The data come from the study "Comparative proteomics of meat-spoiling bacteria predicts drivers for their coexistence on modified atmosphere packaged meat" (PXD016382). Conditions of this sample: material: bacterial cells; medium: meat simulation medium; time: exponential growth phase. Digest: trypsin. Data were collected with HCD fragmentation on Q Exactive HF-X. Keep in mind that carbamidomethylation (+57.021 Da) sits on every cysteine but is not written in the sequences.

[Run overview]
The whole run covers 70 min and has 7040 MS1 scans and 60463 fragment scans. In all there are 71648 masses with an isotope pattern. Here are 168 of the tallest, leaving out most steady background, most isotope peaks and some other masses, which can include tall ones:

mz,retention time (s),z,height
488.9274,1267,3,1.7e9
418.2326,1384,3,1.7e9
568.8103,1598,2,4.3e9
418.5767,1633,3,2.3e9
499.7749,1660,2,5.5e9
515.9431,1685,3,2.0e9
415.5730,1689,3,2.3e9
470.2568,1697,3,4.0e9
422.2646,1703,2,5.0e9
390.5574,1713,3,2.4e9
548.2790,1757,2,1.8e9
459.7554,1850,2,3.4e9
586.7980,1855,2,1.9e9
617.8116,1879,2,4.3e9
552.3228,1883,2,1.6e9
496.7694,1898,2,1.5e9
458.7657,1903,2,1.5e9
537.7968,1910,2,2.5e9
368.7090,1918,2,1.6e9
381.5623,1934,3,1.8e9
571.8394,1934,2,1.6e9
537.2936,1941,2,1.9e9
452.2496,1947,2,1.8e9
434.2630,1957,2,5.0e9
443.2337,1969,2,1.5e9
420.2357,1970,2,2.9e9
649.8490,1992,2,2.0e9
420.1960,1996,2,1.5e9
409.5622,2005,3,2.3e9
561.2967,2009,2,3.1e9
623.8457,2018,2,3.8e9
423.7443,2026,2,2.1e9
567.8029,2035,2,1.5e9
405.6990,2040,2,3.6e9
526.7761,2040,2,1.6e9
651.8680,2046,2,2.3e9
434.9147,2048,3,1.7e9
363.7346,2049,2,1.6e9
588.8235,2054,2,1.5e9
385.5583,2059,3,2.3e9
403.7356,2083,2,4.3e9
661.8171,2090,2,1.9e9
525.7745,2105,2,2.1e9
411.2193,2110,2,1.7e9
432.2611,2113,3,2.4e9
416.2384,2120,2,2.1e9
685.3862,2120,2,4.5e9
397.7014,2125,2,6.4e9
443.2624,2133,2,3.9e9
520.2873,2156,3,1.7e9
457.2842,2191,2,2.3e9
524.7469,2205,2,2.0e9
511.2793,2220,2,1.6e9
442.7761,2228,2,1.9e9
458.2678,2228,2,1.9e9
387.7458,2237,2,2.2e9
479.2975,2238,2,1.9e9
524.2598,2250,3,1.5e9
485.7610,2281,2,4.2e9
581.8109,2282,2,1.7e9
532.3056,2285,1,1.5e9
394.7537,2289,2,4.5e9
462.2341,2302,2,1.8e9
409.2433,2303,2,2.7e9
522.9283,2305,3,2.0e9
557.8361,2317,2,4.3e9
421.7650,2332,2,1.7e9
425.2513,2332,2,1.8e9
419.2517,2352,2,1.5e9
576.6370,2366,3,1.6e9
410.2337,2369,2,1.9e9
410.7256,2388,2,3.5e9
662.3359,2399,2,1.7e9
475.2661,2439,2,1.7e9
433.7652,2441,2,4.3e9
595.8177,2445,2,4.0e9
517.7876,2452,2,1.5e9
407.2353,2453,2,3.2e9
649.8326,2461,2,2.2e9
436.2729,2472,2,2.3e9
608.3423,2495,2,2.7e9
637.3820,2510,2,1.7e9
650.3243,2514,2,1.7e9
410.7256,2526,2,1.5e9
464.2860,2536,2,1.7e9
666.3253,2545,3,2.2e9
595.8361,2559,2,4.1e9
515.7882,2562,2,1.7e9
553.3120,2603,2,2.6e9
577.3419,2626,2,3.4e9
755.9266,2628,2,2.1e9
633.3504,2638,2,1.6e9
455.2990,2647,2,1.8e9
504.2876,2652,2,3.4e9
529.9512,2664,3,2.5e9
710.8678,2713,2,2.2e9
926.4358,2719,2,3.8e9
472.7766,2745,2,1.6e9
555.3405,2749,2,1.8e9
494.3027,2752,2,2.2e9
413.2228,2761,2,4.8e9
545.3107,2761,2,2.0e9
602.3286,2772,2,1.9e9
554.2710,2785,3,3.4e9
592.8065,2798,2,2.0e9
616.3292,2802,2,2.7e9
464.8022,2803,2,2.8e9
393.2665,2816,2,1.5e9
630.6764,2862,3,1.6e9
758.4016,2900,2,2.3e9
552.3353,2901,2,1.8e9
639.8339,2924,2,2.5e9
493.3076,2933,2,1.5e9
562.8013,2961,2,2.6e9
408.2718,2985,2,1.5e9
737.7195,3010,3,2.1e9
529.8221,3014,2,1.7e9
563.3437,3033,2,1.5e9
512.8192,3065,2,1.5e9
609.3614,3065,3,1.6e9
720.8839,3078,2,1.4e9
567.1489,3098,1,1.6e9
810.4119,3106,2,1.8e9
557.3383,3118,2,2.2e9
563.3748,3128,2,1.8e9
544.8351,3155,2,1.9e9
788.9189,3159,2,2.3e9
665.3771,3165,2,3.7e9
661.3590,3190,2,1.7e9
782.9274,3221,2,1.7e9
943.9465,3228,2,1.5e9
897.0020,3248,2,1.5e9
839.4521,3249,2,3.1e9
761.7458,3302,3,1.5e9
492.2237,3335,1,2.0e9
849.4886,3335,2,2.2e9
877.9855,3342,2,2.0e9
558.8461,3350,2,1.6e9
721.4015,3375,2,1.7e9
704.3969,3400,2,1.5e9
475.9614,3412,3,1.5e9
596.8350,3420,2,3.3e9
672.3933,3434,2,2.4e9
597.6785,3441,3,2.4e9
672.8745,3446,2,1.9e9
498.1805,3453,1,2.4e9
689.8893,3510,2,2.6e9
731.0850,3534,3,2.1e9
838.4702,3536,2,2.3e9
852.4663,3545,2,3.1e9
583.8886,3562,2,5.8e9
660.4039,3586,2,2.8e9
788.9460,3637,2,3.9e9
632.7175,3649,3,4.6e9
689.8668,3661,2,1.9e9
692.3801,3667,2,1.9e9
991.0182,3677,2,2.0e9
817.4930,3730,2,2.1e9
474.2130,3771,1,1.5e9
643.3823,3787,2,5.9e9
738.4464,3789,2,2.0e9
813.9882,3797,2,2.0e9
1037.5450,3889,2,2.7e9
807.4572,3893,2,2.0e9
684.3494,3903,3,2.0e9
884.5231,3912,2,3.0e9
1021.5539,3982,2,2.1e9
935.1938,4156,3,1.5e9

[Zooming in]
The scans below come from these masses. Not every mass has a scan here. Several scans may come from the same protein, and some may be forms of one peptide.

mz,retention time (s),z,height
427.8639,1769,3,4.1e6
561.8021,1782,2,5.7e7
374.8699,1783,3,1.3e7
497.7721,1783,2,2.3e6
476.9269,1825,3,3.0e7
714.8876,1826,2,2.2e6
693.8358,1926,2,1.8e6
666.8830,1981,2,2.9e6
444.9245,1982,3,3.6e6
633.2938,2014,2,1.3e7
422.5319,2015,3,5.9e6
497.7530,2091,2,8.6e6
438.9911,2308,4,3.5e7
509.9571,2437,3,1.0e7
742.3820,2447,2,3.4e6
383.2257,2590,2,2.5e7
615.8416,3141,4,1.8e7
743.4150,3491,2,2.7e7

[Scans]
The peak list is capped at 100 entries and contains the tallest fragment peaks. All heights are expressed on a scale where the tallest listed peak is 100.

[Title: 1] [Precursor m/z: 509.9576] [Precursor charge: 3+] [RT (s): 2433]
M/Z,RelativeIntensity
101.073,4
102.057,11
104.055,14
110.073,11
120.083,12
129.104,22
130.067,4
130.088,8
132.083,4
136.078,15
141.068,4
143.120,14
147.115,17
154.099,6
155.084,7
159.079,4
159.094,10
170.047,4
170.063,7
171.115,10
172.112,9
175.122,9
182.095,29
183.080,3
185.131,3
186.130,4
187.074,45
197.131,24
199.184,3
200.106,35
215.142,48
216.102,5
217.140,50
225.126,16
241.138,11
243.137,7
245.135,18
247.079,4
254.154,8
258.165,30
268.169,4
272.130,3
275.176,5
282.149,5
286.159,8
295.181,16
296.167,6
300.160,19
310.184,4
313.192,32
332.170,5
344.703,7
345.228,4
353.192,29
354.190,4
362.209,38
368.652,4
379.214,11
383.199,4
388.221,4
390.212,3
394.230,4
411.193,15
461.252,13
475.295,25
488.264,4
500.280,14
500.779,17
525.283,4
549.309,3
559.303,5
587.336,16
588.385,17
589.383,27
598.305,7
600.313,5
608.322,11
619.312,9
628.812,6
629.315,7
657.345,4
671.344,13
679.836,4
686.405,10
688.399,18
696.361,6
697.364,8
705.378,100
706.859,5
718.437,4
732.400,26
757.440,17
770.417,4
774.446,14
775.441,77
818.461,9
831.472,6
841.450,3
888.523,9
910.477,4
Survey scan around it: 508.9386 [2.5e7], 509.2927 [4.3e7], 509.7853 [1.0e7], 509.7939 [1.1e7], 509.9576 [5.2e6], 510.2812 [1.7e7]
First choice: NKEDLAVAVNQGLR at M+1 (0.50)
Identified fragments:
Imm-Q 101.073
Imm-E 102.057
y1 175.122
y3 345.228
y5 587.336
b5 600.313
b6 671.344
y6 686.405
y7 757.440
b7 770.417
b8 841.450

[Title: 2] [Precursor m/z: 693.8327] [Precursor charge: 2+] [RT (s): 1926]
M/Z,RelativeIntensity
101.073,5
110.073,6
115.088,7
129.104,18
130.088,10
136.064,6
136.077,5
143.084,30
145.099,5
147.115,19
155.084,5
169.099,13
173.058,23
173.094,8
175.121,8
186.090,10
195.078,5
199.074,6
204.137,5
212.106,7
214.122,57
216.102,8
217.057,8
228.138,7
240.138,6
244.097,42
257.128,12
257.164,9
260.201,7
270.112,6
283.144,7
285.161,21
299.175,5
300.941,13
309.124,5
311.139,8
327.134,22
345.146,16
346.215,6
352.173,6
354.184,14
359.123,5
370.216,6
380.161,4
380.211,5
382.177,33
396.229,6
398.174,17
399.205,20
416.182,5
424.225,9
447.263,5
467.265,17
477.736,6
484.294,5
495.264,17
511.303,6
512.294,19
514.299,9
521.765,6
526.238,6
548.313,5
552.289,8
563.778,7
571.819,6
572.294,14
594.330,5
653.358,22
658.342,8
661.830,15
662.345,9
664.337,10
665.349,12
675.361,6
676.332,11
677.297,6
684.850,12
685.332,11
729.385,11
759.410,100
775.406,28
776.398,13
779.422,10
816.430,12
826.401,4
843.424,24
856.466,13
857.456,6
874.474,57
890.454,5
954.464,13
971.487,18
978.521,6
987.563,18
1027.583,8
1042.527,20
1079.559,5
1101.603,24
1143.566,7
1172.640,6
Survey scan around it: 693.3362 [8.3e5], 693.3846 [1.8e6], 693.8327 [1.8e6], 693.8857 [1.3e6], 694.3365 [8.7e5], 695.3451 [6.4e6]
First choice: DGATAQNAM(ox)NHIK (0.98)
Identified fragments:
Imm-Q 101.073
Imm-H 110.073
y1-H2O 129.104
y1-NH3 130.088
y1 147.115
b2 173.058
a3 216.102
b3 244.097
y2 260.201
b4-H2O 327.134
b4 345.146
b5-H2O 398.174
b5 416.182
y8-NH3(2+) 477.736
y4 511.303
y9(2+) 521.765
b6-H2O 526.238
y10-NH3(2+) 563.778
y10(2+) 572.294
y5 658.342
parent-NH3(2+) 685.332
y6 729.385
y7-CH4SO 779.422
y7-NH3 826.401
y7 843.424
y8-NH3 954.464
y8 971.487
y9-CH4SO 978.521
y9 1042.527
y10 1143.566

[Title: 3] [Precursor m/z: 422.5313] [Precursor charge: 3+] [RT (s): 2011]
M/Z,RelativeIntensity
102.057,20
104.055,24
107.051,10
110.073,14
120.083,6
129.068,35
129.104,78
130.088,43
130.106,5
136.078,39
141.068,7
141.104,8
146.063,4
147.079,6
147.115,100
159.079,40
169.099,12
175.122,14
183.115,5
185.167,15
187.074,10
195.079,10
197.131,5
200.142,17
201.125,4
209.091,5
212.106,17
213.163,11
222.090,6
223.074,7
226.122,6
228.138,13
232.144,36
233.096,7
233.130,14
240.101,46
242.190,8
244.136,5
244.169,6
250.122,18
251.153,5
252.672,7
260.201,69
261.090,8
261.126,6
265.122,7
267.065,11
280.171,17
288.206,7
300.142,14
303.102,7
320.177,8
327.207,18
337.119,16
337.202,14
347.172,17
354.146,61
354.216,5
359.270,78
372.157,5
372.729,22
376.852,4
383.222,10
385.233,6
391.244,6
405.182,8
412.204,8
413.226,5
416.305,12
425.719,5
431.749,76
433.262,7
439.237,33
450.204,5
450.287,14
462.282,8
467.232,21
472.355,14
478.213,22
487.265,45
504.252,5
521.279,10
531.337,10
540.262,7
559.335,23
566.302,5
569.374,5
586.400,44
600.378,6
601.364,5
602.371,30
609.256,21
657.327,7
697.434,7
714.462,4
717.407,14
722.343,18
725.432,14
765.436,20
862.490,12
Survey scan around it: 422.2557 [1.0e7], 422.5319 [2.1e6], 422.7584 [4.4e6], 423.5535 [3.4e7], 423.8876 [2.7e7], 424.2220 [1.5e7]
First choice: DANDKLMMDGR (0.90)
Identified fragments:
Imm-M 104.055
a2 159.079
y1 175.122
b2 187.074
y2 232.144
y3 347.172
y7(2+) 425.719
y4 478.213
y9(2+) 540.262
y5 609.256
b6 657.327
y6 722.343
Probable second peptide in the scan: EQNIVIK/2 at m/z 422.26, with y1 147.115, y2 260.201, y3 359.270, b3 372.157, y4 472.355, y5 586.400, y6 714.462

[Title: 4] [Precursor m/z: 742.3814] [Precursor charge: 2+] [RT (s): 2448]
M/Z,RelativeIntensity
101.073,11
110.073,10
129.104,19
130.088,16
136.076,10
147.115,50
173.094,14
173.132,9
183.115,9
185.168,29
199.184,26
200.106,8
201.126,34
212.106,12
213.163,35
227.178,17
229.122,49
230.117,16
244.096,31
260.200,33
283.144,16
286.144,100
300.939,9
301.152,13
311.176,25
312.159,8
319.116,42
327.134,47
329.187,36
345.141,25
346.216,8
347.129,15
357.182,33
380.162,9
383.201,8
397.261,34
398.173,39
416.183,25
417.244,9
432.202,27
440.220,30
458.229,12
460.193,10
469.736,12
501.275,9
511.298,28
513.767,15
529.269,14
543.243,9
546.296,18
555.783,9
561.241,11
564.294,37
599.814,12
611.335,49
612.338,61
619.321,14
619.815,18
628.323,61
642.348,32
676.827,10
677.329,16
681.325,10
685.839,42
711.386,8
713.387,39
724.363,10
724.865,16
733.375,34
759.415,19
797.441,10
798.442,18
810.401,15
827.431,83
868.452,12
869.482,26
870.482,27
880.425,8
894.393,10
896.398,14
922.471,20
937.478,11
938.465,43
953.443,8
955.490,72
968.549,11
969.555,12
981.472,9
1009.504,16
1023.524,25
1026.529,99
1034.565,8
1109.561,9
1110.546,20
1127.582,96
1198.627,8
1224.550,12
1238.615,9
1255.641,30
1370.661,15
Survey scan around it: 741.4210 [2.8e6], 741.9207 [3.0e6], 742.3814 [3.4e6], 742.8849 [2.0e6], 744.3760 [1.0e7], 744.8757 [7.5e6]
First choice: IDGATAQNAMNHIK (0.99)
Identified fragments:
Imm-Q 101.073
Imm-H 110.073
y1-H2O 129.104
y1-NH3 130.088
y1 147.115
int AT 173.094
int AQ 200.106
a2 201.126
int GAT-H2O 212.106
b2 229.122
int GAT 230.117
int DGA 244.096
y2 260.200
int TAQ-H2O 283.144
b3 286.144
int TAQ 301.152
a4 329.187
b4 357.182
y3 397.261
b5-H2O 440.220
b5 458.229
y8-NH3(2+) 469.736
a6 501.275
y9(2+) 513.767
b6 529.269
y10-NH3(2+) 555.783
y10(2+) 564.294
y11(2+) 599.814
y12-H2O(2+) 619.321
y12-NH3(2+) 619.815
y12(2+) 628.323
y5 642.348
y13-H2O(2+) 676.827
y13-NH3(2+) 677.329
y13(2+) 685.839
y6 713.387
parent-H2O(2+) 733.375
y7-NH3 810.401
y7 827.431
y8-NH3 938.465
y8 955.490
y9-NH3 1009.504
y9 1026.529
y10-H2O 1109.561
y10-NH3 1110.546
y10 1127.582
y11 1198.627
b12 1224.550
y12-NH3 1238.615
y12 1255.641
y13 1370.661

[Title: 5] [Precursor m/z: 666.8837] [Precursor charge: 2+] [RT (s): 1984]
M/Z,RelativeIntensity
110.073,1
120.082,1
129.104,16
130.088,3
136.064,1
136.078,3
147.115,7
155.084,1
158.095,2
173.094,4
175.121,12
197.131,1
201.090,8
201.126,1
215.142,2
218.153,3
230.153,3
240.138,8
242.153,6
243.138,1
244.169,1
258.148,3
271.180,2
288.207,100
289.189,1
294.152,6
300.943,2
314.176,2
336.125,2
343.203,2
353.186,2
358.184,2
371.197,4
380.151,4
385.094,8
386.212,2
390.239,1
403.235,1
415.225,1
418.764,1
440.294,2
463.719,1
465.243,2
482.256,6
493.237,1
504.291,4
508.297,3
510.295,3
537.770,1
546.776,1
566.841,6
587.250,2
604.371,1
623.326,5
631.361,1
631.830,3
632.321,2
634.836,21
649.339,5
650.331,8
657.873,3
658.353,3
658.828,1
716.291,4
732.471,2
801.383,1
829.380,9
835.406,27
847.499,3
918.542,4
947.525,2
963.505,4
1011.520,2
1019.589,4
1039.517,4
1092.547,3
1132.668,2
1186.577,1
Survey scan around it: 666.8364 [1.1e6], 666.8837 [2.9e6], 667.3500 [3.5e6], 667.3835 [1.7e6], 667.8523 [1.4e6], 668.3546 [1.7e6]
First choice: AELTADKTLTAAK (0.99)
Identified fragments:
y1-H2O 129.104
y1-NH3 130.088
y1 147.115
a2 173.094
b2 201.090
y2-NH3 201.126
y2 218.153
y3-H2O 271.180
y3 289.189
b3 314.176
y4 390.239
b4 415.225
y10(2+) 510.295
y11(2+) 566.841
y6 604.371
y12(2+) 631.361
parent-H2O(2+) 657.873
y7 732.471
y8 847.499
y9 918.542
y10 1019.589
y11 1132.668
Probable second peptide in the scan: AGIEKPDDYVAR/2 at m/z 667.35, with y1 175.121, b3 242.153, b4 371.197, y4 508.297, y5 623.326, y7 835.406, y8 963.505, y9 1092.547

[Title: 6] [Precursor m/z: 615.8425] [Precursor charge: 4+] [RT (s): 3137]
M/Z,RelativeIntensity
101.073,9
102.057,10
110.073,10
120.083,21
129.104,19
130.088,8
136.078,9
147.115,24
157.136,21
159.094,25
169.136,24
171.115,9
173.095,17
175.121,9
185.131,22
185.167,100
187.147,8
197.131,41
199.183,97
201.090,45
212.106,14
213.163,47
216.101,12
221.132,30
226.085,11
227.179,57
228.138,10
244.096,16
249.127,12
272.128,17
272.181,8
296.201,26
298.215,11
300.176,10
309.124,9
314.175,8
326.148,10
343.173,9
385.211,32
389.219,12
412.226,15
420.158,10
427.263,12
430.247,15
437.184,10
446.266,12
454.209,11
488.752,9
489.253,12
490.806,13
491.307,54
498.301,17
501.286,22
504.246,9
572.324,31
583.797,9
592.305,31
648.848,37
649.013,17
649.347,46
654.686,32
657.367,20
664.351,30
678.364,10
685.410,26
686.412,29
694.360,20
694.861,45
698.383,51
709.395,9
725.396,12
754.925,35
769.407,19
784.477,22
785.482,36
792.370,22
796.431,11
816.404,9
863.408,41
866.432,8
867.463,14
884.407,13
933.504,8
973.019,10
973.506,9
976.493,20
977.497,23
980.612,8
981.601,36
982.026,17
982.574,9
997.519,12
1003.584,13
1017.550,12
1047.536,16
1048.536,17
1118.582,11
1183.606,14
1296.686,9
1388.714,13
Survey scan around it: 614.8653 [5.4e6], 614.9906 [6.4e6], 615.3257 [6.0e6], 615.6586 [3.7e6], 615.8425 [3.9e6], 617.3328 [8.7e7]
First choice: ILAEAPNNQLVIWLDHKDNQK at M+1 (0.90); alternatively ILAEAPNN(deam)QLVIWLDHKDNQK (0.05)
Identified fragments, assuming the first:
Imm-Q 101.073
Imm-E 102.057
Imm-H 110.073
y1-H2O 129.104
y1-NH3 130.088
y1 147.115
Imm-W 159.094
a2 199.183
b2 227.179
int AEA 272.128
b3 298.215
int LAE 314.175
int PNN 326.148
y6(2+) 385.211
y3 389.219
b4 427.263
int PNNQ 454.209
b5 498.301
y4 504.246
y9-NH3(2+) 583.797
y9(2+) 592.305
y10(2+) 648.848
y10(2+) M+1 649.347
y16(3+) 654.686
y17(3+) 678.364
y11(2+) 698.383
b7 709.395
y12(2+) 754.925
y6 769.407
y7-H2O 866.432
y14-NH3(2+) 867.463
y16-NH3(2+) 973.019
y8 997.519
y9 1183.606
y10 1296.686

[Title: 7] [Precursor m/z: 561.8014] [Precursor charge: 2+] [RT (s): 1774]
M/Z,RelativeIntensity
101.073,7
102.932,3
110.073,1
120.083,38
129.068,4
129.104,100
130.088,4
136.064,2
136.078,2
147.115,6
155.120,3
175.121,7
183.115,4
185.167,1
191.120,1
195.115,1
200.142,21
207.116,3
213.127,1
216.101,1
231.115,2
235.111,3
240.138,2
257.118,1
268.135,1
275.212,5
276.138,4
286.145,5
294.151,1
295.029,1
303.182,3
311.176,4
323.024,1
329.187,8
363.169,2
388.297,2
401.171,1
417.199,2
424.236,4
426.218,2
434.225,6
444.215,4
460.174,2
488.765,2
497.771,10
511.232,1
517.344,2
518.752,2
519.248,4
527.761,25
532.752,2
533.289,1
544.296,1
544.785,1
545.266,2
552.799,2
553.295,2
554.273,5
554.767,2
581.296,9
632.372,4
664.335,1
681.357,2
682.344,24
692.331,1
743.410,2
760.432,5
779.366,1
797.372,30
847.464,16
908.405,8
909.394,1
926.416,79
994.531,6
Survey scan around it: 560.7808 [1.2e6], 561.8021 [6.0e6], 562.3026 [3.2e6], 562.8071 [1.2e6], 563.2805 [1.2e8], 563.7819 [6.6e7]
First choice: GAFSQDEIKK (0.99)
Identified fragments:
a2 101.073
Imm-F 120.083
b2 129.068
y1-H2O 129.104
y1-NH3 130.088
y1 147.115
y2 275.212
b3 276.138
b4 363.169
y3 388.297
y7(2+) 424.236
int SQDE 460.174
y8-H2O(2+) 488.765
y8(2+) 497.771
y4 517.344
y9(2+) 533.289
parent-H2O(2+) 552.799
y5 632.372
y6-NH3 743.410
y6 760.432
y7 847.464
y8 994.531

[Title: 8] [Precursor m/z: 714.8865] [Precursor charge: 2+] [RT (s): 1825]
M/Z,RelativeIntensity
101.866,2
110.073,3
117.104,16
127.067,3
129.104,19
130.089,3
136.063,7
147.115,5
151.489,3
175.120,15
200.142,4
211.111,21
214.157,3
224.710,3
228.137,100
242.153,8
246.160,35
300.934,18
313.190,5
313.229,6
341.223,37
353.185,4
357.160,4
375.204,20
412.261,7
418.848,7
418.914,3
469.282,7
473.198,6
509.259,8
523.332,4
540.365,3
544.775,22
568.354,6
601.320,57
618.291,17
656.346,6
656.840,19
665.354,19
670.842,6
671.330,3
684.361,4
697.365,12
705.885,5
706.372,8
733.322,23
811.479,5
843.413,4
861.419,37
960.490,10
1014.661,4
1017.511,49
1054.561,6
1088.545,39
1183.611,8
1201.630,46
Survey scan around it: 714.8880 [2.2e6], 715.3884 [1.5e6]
First choice: VQLAGVKDQDEAR (0.99)
Identified fragments:
y1 175.120
a2 200.142
b2-NH3 211.111
int QL-CO 214.157
b2 228.137
int QL 242.153
y2 246.160
int QLA 313.190
a3 313.229
b3 341.223
y3 375.204
b4 412.261
b5 469.282
y9(2+) 509.259
y10(2+) 544.775
b6 568.354
y11(2+) 601.320
y5 618.291
y12-H2O(2+) 656.346
y12-NH3(2+) 656.840
y12(2+) 665.354
parent-H2O(2+) 705.885
parent-NH3(2+) 706.372
y6 733.322
b8 811.479
y7-H2O 843.413
y7 861.419
y8 960.490
y9 1017.511
b10 1054.561
y10 1088.545
b11 1183.611
y11 1201.630

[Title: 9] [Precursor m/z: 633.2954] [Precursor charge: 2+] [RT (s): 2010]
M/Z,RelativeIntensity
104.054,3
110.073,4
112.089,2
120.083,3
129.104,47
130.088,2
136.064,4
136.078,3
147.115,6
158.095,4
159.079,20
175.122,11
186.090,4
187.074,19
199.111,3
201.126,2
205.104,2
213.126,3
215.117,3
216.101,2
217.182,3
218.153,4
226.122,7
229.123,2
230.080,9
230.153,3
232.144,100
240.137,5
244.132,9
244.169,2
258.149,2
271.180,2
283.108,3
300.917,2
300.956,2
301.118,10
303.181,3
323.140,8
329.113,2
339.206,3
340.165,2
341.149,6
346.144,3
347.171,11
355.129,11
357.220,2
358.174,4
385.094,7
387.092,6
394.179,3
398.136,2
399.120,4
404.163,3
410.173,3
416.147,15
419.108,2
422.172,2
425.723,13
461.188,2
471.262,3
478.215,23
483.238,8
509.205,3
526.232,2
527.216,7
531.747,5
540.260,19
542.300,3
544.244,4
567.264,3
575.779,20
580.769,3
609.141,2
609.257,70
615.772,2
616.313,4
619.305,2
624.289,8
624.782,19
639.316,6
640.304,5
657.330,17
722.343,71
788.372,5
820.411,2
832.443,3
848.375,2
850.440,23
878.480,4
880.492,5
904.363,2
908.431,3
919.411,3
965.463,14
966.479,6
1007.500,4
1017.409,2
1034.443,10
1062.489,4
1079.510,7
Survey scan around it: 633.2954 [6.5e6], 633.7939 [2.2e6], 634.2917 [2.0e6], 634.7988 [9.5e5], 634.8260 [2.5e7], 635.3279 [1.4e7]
The same neutral mass as scan 3, at another charge and at about the same time. Recurring here: scan 3's y1, y2, y3, y4, y5, y6, y7(2+) and y9(2+).
First choice: DANDKLMMDGR (0.99)
Identified fragments:
Imm-M 104.054
Imm-R-NH3 112.089
y1-NH3 158.095
a2 159.079
y1 175.122
int AN 186.090
b2 187.074
y2-NH3 215.117
int ND 230.080
y2 232.144
int DK 244.132
b3-H2O 283.108
b3 301.118
y3 347.171
int DKL 357.220
int NDK 358.174
b4-H2O 398.136
b4-NH3 399.120
b4 416.147
y7(2+) 425.723
y4-NH3 461.188
int NDKL 471.262
y4 478.215
y8(2+) 483.238
b5-H2O 526.232
b5-NH3 527.216
y9-NH3(2+) 531.747
y9(2+) 540.260
b5 544.244
y10-NH3(2+) 567.264
y10(2+) 575.779
y5 609.257
parent-H2O(2+) 624.289
parent-NH3(2+) 624.782
b6-H2O 639.316
b6-NH3 640.304
b6 657.330
y6 722.343
b7 788.372
y7 850.440
b8 919.411
y8 965.463
b9-NH3 1017.409
b9 1034.443
y9-NH3 1062.489
y9 1079.510

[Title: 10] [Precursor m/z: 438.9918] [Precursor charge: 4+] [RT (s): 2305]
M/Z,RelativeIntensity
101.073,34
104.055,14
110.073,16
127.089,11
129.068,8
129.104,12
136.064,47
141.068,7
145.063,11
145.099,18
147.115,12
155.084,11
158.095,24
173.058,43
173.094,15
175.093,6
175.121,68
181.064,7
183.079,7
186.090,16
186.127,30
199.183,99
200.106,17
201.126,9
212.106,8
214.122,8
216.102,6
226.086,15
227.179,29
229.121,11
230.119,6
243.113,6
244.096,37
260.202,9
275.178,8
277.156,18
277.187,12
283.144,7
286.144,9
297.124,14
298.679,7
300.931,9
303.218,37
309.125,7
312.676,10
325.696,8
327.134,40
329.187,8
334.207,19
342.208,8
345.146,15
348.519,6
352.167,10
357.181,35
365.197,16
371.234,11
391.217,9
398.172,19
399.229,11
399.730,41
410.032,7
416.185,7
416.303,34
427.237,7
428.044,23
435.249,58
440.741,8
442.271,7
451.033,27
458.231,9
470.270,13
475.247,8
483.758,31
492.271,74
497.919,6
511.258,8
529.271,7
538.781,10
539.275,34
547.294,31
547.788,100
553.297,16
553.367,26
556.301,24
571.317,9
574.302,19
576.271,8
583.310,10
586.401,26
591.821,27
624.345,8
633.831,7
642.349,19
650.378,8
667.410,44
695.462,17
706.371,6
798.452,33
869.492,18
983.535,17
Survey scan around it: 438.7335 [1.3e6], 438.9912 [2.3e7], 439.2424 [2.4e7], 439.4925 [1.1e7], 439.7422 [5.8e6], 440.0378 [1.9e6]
First choice: IIDGATAQNAMNHIKR (0.99)
Identified fragments:
Imm-Q 101.073
Imm-M 104.055
Imm-H 110.073
int GA 129.068
int DG-CO 145.063
int AT-CO 145.099
int AT-H2O 155.084
y1-NH3 158.095
int DG 173.058
int AT 173.094
y1 175.121
int NA 186.090
a2 199.183
int AQ 200.106
int ID-CO 201.126
int GAT-H2O 212.106
b2 227.179
int ID 229.121
int GAT 230.119
int QN 243.113
int DGA 244.096
y4(2+) 277.187
int IDG 286.144
y2 303.218
y5-NH3(2+) 325.696
y5(2+) 334.207
b3 342.208
int DGAT 345.146
int IDGA 357.181
int NHI 365.197
a4 371.234
y6-NH3(2+) 391.217
b4 399.229
y6(2+) 399.730
y3 416.303
y7(2+) 435.249
a5 442.271
b5 470.270
y8-NH3(2+) 483.758
y8(2+) 492.271
y15(3+) 547.294
y9-NH3(2+) 547.788
y4 553.367
y9(2+) 556.301
b6 571.317
y10-NH3(2+) 583.310
y10(2+) 591.821
b7-H2O 624.345
y11-NH3(2+) 633.831
y5-NH3 650.378
y5 667.410
y13(2+) 706.371
y6 798.452
y7 869.492
y8 983.535

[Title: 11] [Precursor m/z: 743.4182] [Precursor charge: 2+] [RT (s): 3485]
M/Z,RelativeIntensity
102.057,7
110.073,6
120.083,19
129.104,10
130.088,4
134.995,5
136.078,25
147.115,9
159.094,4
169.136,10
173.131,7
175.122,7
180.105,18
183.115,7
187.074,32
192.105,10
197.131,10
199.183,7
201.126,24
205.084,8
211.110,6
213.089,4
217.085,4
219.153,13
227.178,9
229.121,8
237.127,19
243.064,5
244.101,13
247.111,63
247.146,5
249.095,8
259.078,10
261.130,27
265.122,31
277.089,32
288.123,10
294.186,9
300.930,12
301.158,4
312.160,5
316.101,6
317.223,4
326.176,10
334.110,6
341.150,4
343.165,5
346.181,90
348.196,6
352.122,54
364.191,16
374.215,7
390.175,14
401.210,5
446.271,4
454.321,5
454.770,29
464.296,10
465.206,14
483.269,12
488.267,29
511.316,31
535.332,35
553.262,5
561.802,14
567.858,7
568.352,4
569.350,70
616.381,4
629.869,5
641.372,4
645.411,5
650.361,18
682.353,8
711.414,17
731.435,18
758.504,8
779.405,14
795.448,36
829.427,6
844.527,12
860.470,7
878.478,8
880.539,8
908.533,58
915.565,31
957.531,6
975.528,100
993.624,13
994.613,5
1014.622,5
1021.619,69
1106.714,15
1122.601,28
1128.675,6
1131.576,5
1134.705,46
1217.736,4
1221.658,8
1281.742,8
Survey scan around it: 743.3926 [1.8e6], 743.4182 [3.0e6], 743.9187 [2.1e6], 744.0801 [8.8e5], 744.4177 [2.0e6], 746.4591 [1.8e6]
First choice: RLLADPELLLM(ox)EG (0.90)
Identified fragments:
Imm-E 102.057
y2-H2O 187.074
y2 205.084
y3-CH4SO 288.123
y3-H2O 334.110
y3 352.122
int LLM(ox) 374.215
int LM(ox)E 390.175
y4-CH4SO 401.210
b4 454.321
b8(2+) 454.770
y4 465.206
b9(2+) 511.316
b10(2+) 567.858
b5 569.350
b11(2+) 641.372
parent-CH4SO(2+) 711.414
b7 795.448
a8 880.539
b8 908.533
a9 993.624
b9 1021.619
a10 1106.714
b10 1134.705
b11-CH4SO 1217.736
b11 1281.742

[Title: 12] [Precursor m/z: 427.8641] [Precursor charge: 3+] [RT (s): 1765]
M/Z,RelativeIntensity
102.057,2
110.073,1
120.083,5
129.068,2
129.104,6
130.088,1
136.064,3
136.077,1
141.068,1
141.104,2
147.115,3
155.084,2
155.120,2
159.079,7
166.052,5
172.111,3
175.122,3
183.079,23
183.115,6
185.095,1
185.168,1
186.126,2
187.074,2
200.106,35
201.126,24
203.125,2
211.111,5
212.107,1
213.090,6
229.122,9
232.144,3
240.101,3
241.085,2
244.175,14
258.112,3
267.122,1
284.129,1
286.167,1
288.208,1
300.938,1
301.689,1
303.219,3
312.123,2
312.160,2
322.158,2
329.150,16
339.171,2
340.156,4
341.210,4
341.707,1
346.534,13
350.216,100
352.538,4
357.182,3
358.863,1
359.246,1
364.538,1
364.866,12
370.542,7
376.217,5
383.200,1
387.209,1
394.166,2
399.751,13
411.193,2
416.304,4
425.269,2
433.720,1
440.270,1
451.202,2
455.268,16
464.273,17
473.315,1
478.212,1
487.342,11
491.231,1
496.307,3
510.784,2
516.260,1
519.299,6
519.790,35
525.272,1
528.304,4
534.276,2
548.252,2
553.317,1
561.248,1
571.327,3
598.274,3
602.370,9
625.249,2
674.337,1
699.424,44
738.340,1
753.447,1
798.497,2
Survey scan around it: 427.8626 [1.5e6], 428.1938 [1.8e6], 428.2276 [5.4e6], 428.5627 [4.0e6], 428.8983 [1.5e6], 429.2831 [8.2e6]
Compared with scan 9, the neutral mass is about 15.99 Da heavier. The peaks in common include scan 9's b2, y1, y2 and y4. Shifted by that mass, divided by the ion's charge: that scan's y5 to 625.249, y6 to 738.340, y7(2+) to 433.720, y8(2+) to 491.231, y9(2+) to 548.252.
First choice: DANDKLM(ox)MDGR (0.80); alternatively DANDKLMM(ox)DGR (0.05)
Identified fragments, assuming the first:
a2 159.079
y1 175.122
b2 187.074
y2 232.144
b7-NH3(2+) 394.166
y7(2+) 433.720
y4 478.212
y8(2+) 491.231
y9-CH4SO(2+) 516.260
y9(2+) 548.252
y5-CH4SO 561.248
y5 625.249
y6-CH4SO 674.337
y6 738.340

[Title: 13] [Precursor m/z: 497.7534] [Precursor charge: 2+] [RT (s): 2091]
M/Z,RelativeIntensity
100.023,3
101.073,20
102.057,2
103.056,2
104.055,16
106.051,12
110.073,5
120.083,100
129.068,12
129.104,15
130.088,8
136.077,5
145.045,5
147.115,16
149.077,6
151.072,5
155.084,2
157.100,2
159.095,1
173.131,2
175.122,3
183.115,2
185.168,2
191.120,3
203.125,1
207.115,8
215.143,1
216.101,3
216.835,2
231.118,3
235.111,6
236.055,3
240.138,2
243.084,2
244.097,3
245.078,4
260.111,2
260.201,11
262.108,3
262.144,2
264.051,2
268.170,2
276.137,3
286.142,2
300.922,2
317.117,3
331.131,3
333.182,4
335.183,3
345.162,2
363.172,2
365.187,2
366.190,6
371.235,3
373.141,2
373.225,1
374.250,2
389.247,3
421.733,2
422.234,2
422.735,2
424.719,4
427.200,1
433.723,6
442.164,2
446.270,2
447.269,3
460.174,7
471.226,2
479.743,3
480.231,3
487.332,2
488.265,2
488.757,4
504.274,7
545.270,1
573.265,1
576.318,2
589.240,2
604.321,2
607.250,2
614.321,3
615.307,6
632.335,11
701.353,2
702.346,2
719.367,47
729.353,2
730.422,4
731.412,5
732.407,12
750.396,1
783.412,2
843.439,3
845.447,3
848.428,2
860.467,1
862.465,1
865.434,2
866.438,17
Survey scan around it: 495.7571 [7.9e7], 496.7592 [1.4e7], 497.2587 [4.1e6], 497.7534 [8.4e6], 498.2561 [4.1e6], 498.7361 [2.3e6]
Compared with scan 7, this peptide measures about 128.10 Da lighter. The peaks in common include that scan's b2, b3, b4 and y1. Shifted by that mass: scan 7's y3 to 260.201 (y2 here), y4 to 389.247 (y3 here), y5 to 504.274 (y4 here), y6 to 632.335 (y5 here), y7 to 719.367 (y6 here).
First choice: GAFSQDEIK (0.99)
Identified fragments:
a2 101.073
Imm-E 102.057
Imm-F 120.083
b2 129.068
y1-H2O 129.104
y1-NH3 130.088
y1 147.115
int FS-CO 207.115
int SQ 216.101
int FS 235.111
int QD 244.097
int DE 245.078
y2 260.201
b3 276.137
int SQD 331.131
b4-H2O 345.162
b4 363.172
y3-H2O 371.235
int QDE 373.141
y3 389.247
y7-H2O(2+) 424.719
y7(2+) 433.723
int SQDE 460.174
y4 504.274
b6-NH3 589.240
y5-H2O 614.321
y5-NH3 615.307
y5 632.335
y6-H2O 701.353
y6-NH3 702.346
y6 719.367
y7-H2O 848.428
y7 866.438

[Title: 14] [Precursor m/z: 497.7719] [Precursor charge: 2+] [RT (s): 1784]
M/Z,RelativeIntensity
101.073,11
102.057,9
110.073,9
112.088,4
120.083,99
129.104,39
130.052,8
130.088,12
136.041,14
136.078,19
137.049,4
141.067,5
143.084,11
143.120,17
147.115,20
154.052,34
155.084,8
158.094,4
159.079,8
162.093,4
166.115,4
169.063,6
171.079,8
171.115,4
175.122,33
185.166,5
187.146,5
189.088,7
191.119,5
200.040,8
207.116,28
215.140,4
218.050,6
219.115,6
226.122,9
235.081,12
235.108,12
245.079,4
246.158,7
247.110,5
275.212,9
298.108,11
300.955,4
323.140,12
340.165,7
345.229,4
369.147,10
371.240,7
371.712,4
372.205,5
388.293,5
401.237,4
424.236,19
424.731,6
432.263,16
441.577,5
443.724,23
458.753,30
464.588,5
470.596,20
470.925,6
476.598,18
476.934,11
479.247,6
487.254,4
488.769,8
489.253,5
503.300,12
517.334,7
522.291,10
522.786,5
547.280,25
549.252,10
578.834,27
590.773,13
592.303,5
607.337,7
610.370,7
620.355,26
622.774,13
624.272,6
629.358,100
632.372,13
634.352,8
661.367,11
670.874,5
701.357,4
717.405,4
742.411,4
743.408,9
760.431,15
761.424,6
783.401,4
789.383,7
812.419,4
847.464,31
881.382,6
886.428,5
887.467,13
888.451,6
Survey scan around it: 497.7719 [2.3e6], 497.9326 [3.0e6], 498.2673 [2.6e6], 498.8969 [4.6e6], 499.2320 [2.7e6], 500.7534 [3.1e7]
Against scan 7, this peptide measures about 128.06 Da lighter. The two peak together, so the shorter may have broken off the longer in the ion source. Recurring here: that scan's y1, y2, y3, y5, y6, y7 and y7(2+). Moved by the same mass: scan 7's b4 to 235.108 (b2 here).
First choice: FSQDEIKK (0.99)
Identified fragments:
Imm-Q 101.073
Imm-E 102.057
Imm-F 120.083
y1-H2O 129.104
y1-NH3 130.088
y1 147.115
a2 207.116
b2 235.108
y2 275.212
y6-H2O(2+) 371.712
y6-NH3(2+) 372.205
y3 388.293
y7(2+) 424.236
parent-H2O(2+) 488.769
parent-NH3(2+) 489.253
y5 632.372
y6-H2O 742.411
y6-NH3 743.408
y6 760.431
y7 847.464

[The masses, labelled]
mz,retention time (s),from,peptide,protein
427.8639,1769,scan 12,DANDKLM(ox)MDGR (site uncertain),secF
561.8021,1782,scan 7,GAFSQDEIKK,secF
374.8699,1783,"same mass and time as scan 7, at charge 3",GAFSQDEIKK,secF
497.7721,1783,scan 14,FSQDEIKK,secF
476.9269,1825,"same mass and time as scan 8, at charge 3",VQLAGVKDQDEAR,secF
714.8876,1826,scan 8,VQLAGVKDQDEAR,secF
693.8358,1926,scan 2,DGATAQNAM(ox)NHIK,pdhC
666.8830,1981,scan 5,AELTADKTLTAAK,secF
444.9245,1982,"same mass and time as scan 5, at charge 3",AELTADKTLTAAK,secF
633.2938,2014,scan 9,DANDKLMMDGR,secF
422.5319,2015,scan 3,DANDKLMMDGR,secF
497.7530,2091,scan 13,GAFSQDEIK,secF
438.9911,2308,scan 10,IIDGATAQNAMNHIKR,pdhC
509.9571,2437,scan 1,NKEDLAVAVNQGLR at M+1 (uncertain),"secF, if the peptide is right"
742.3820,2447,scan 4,IDGATAQNAMNHIK,pdhC
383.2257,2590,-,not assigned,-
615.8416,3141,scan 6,ILAEAPNNQLVIWLDHKDNQK at M+1,secF
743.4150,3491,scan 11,RLLADPELLLM(ox)EG,pdhC

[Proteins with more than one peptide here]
- Scans 2, 4, 10 and 11: 4 peptides of Dihydrolipoamide acetyltransferase component of pyruvate dehydrogenase complex (pdhC, A0A2X0S2Z0). These scans cover residues 412-439 of its 439 residues.
- Scans 3, 5, 6, 7, 8, 9, 12, 13 and 14: 7 peptides of Multifunctional fusion protein (secF, A0A1D2LTY8). These scans cover residues 94-106, 119-129, 165-185, 489-501 and 532-541 of its 756 residues. Scan 1 may belong here too.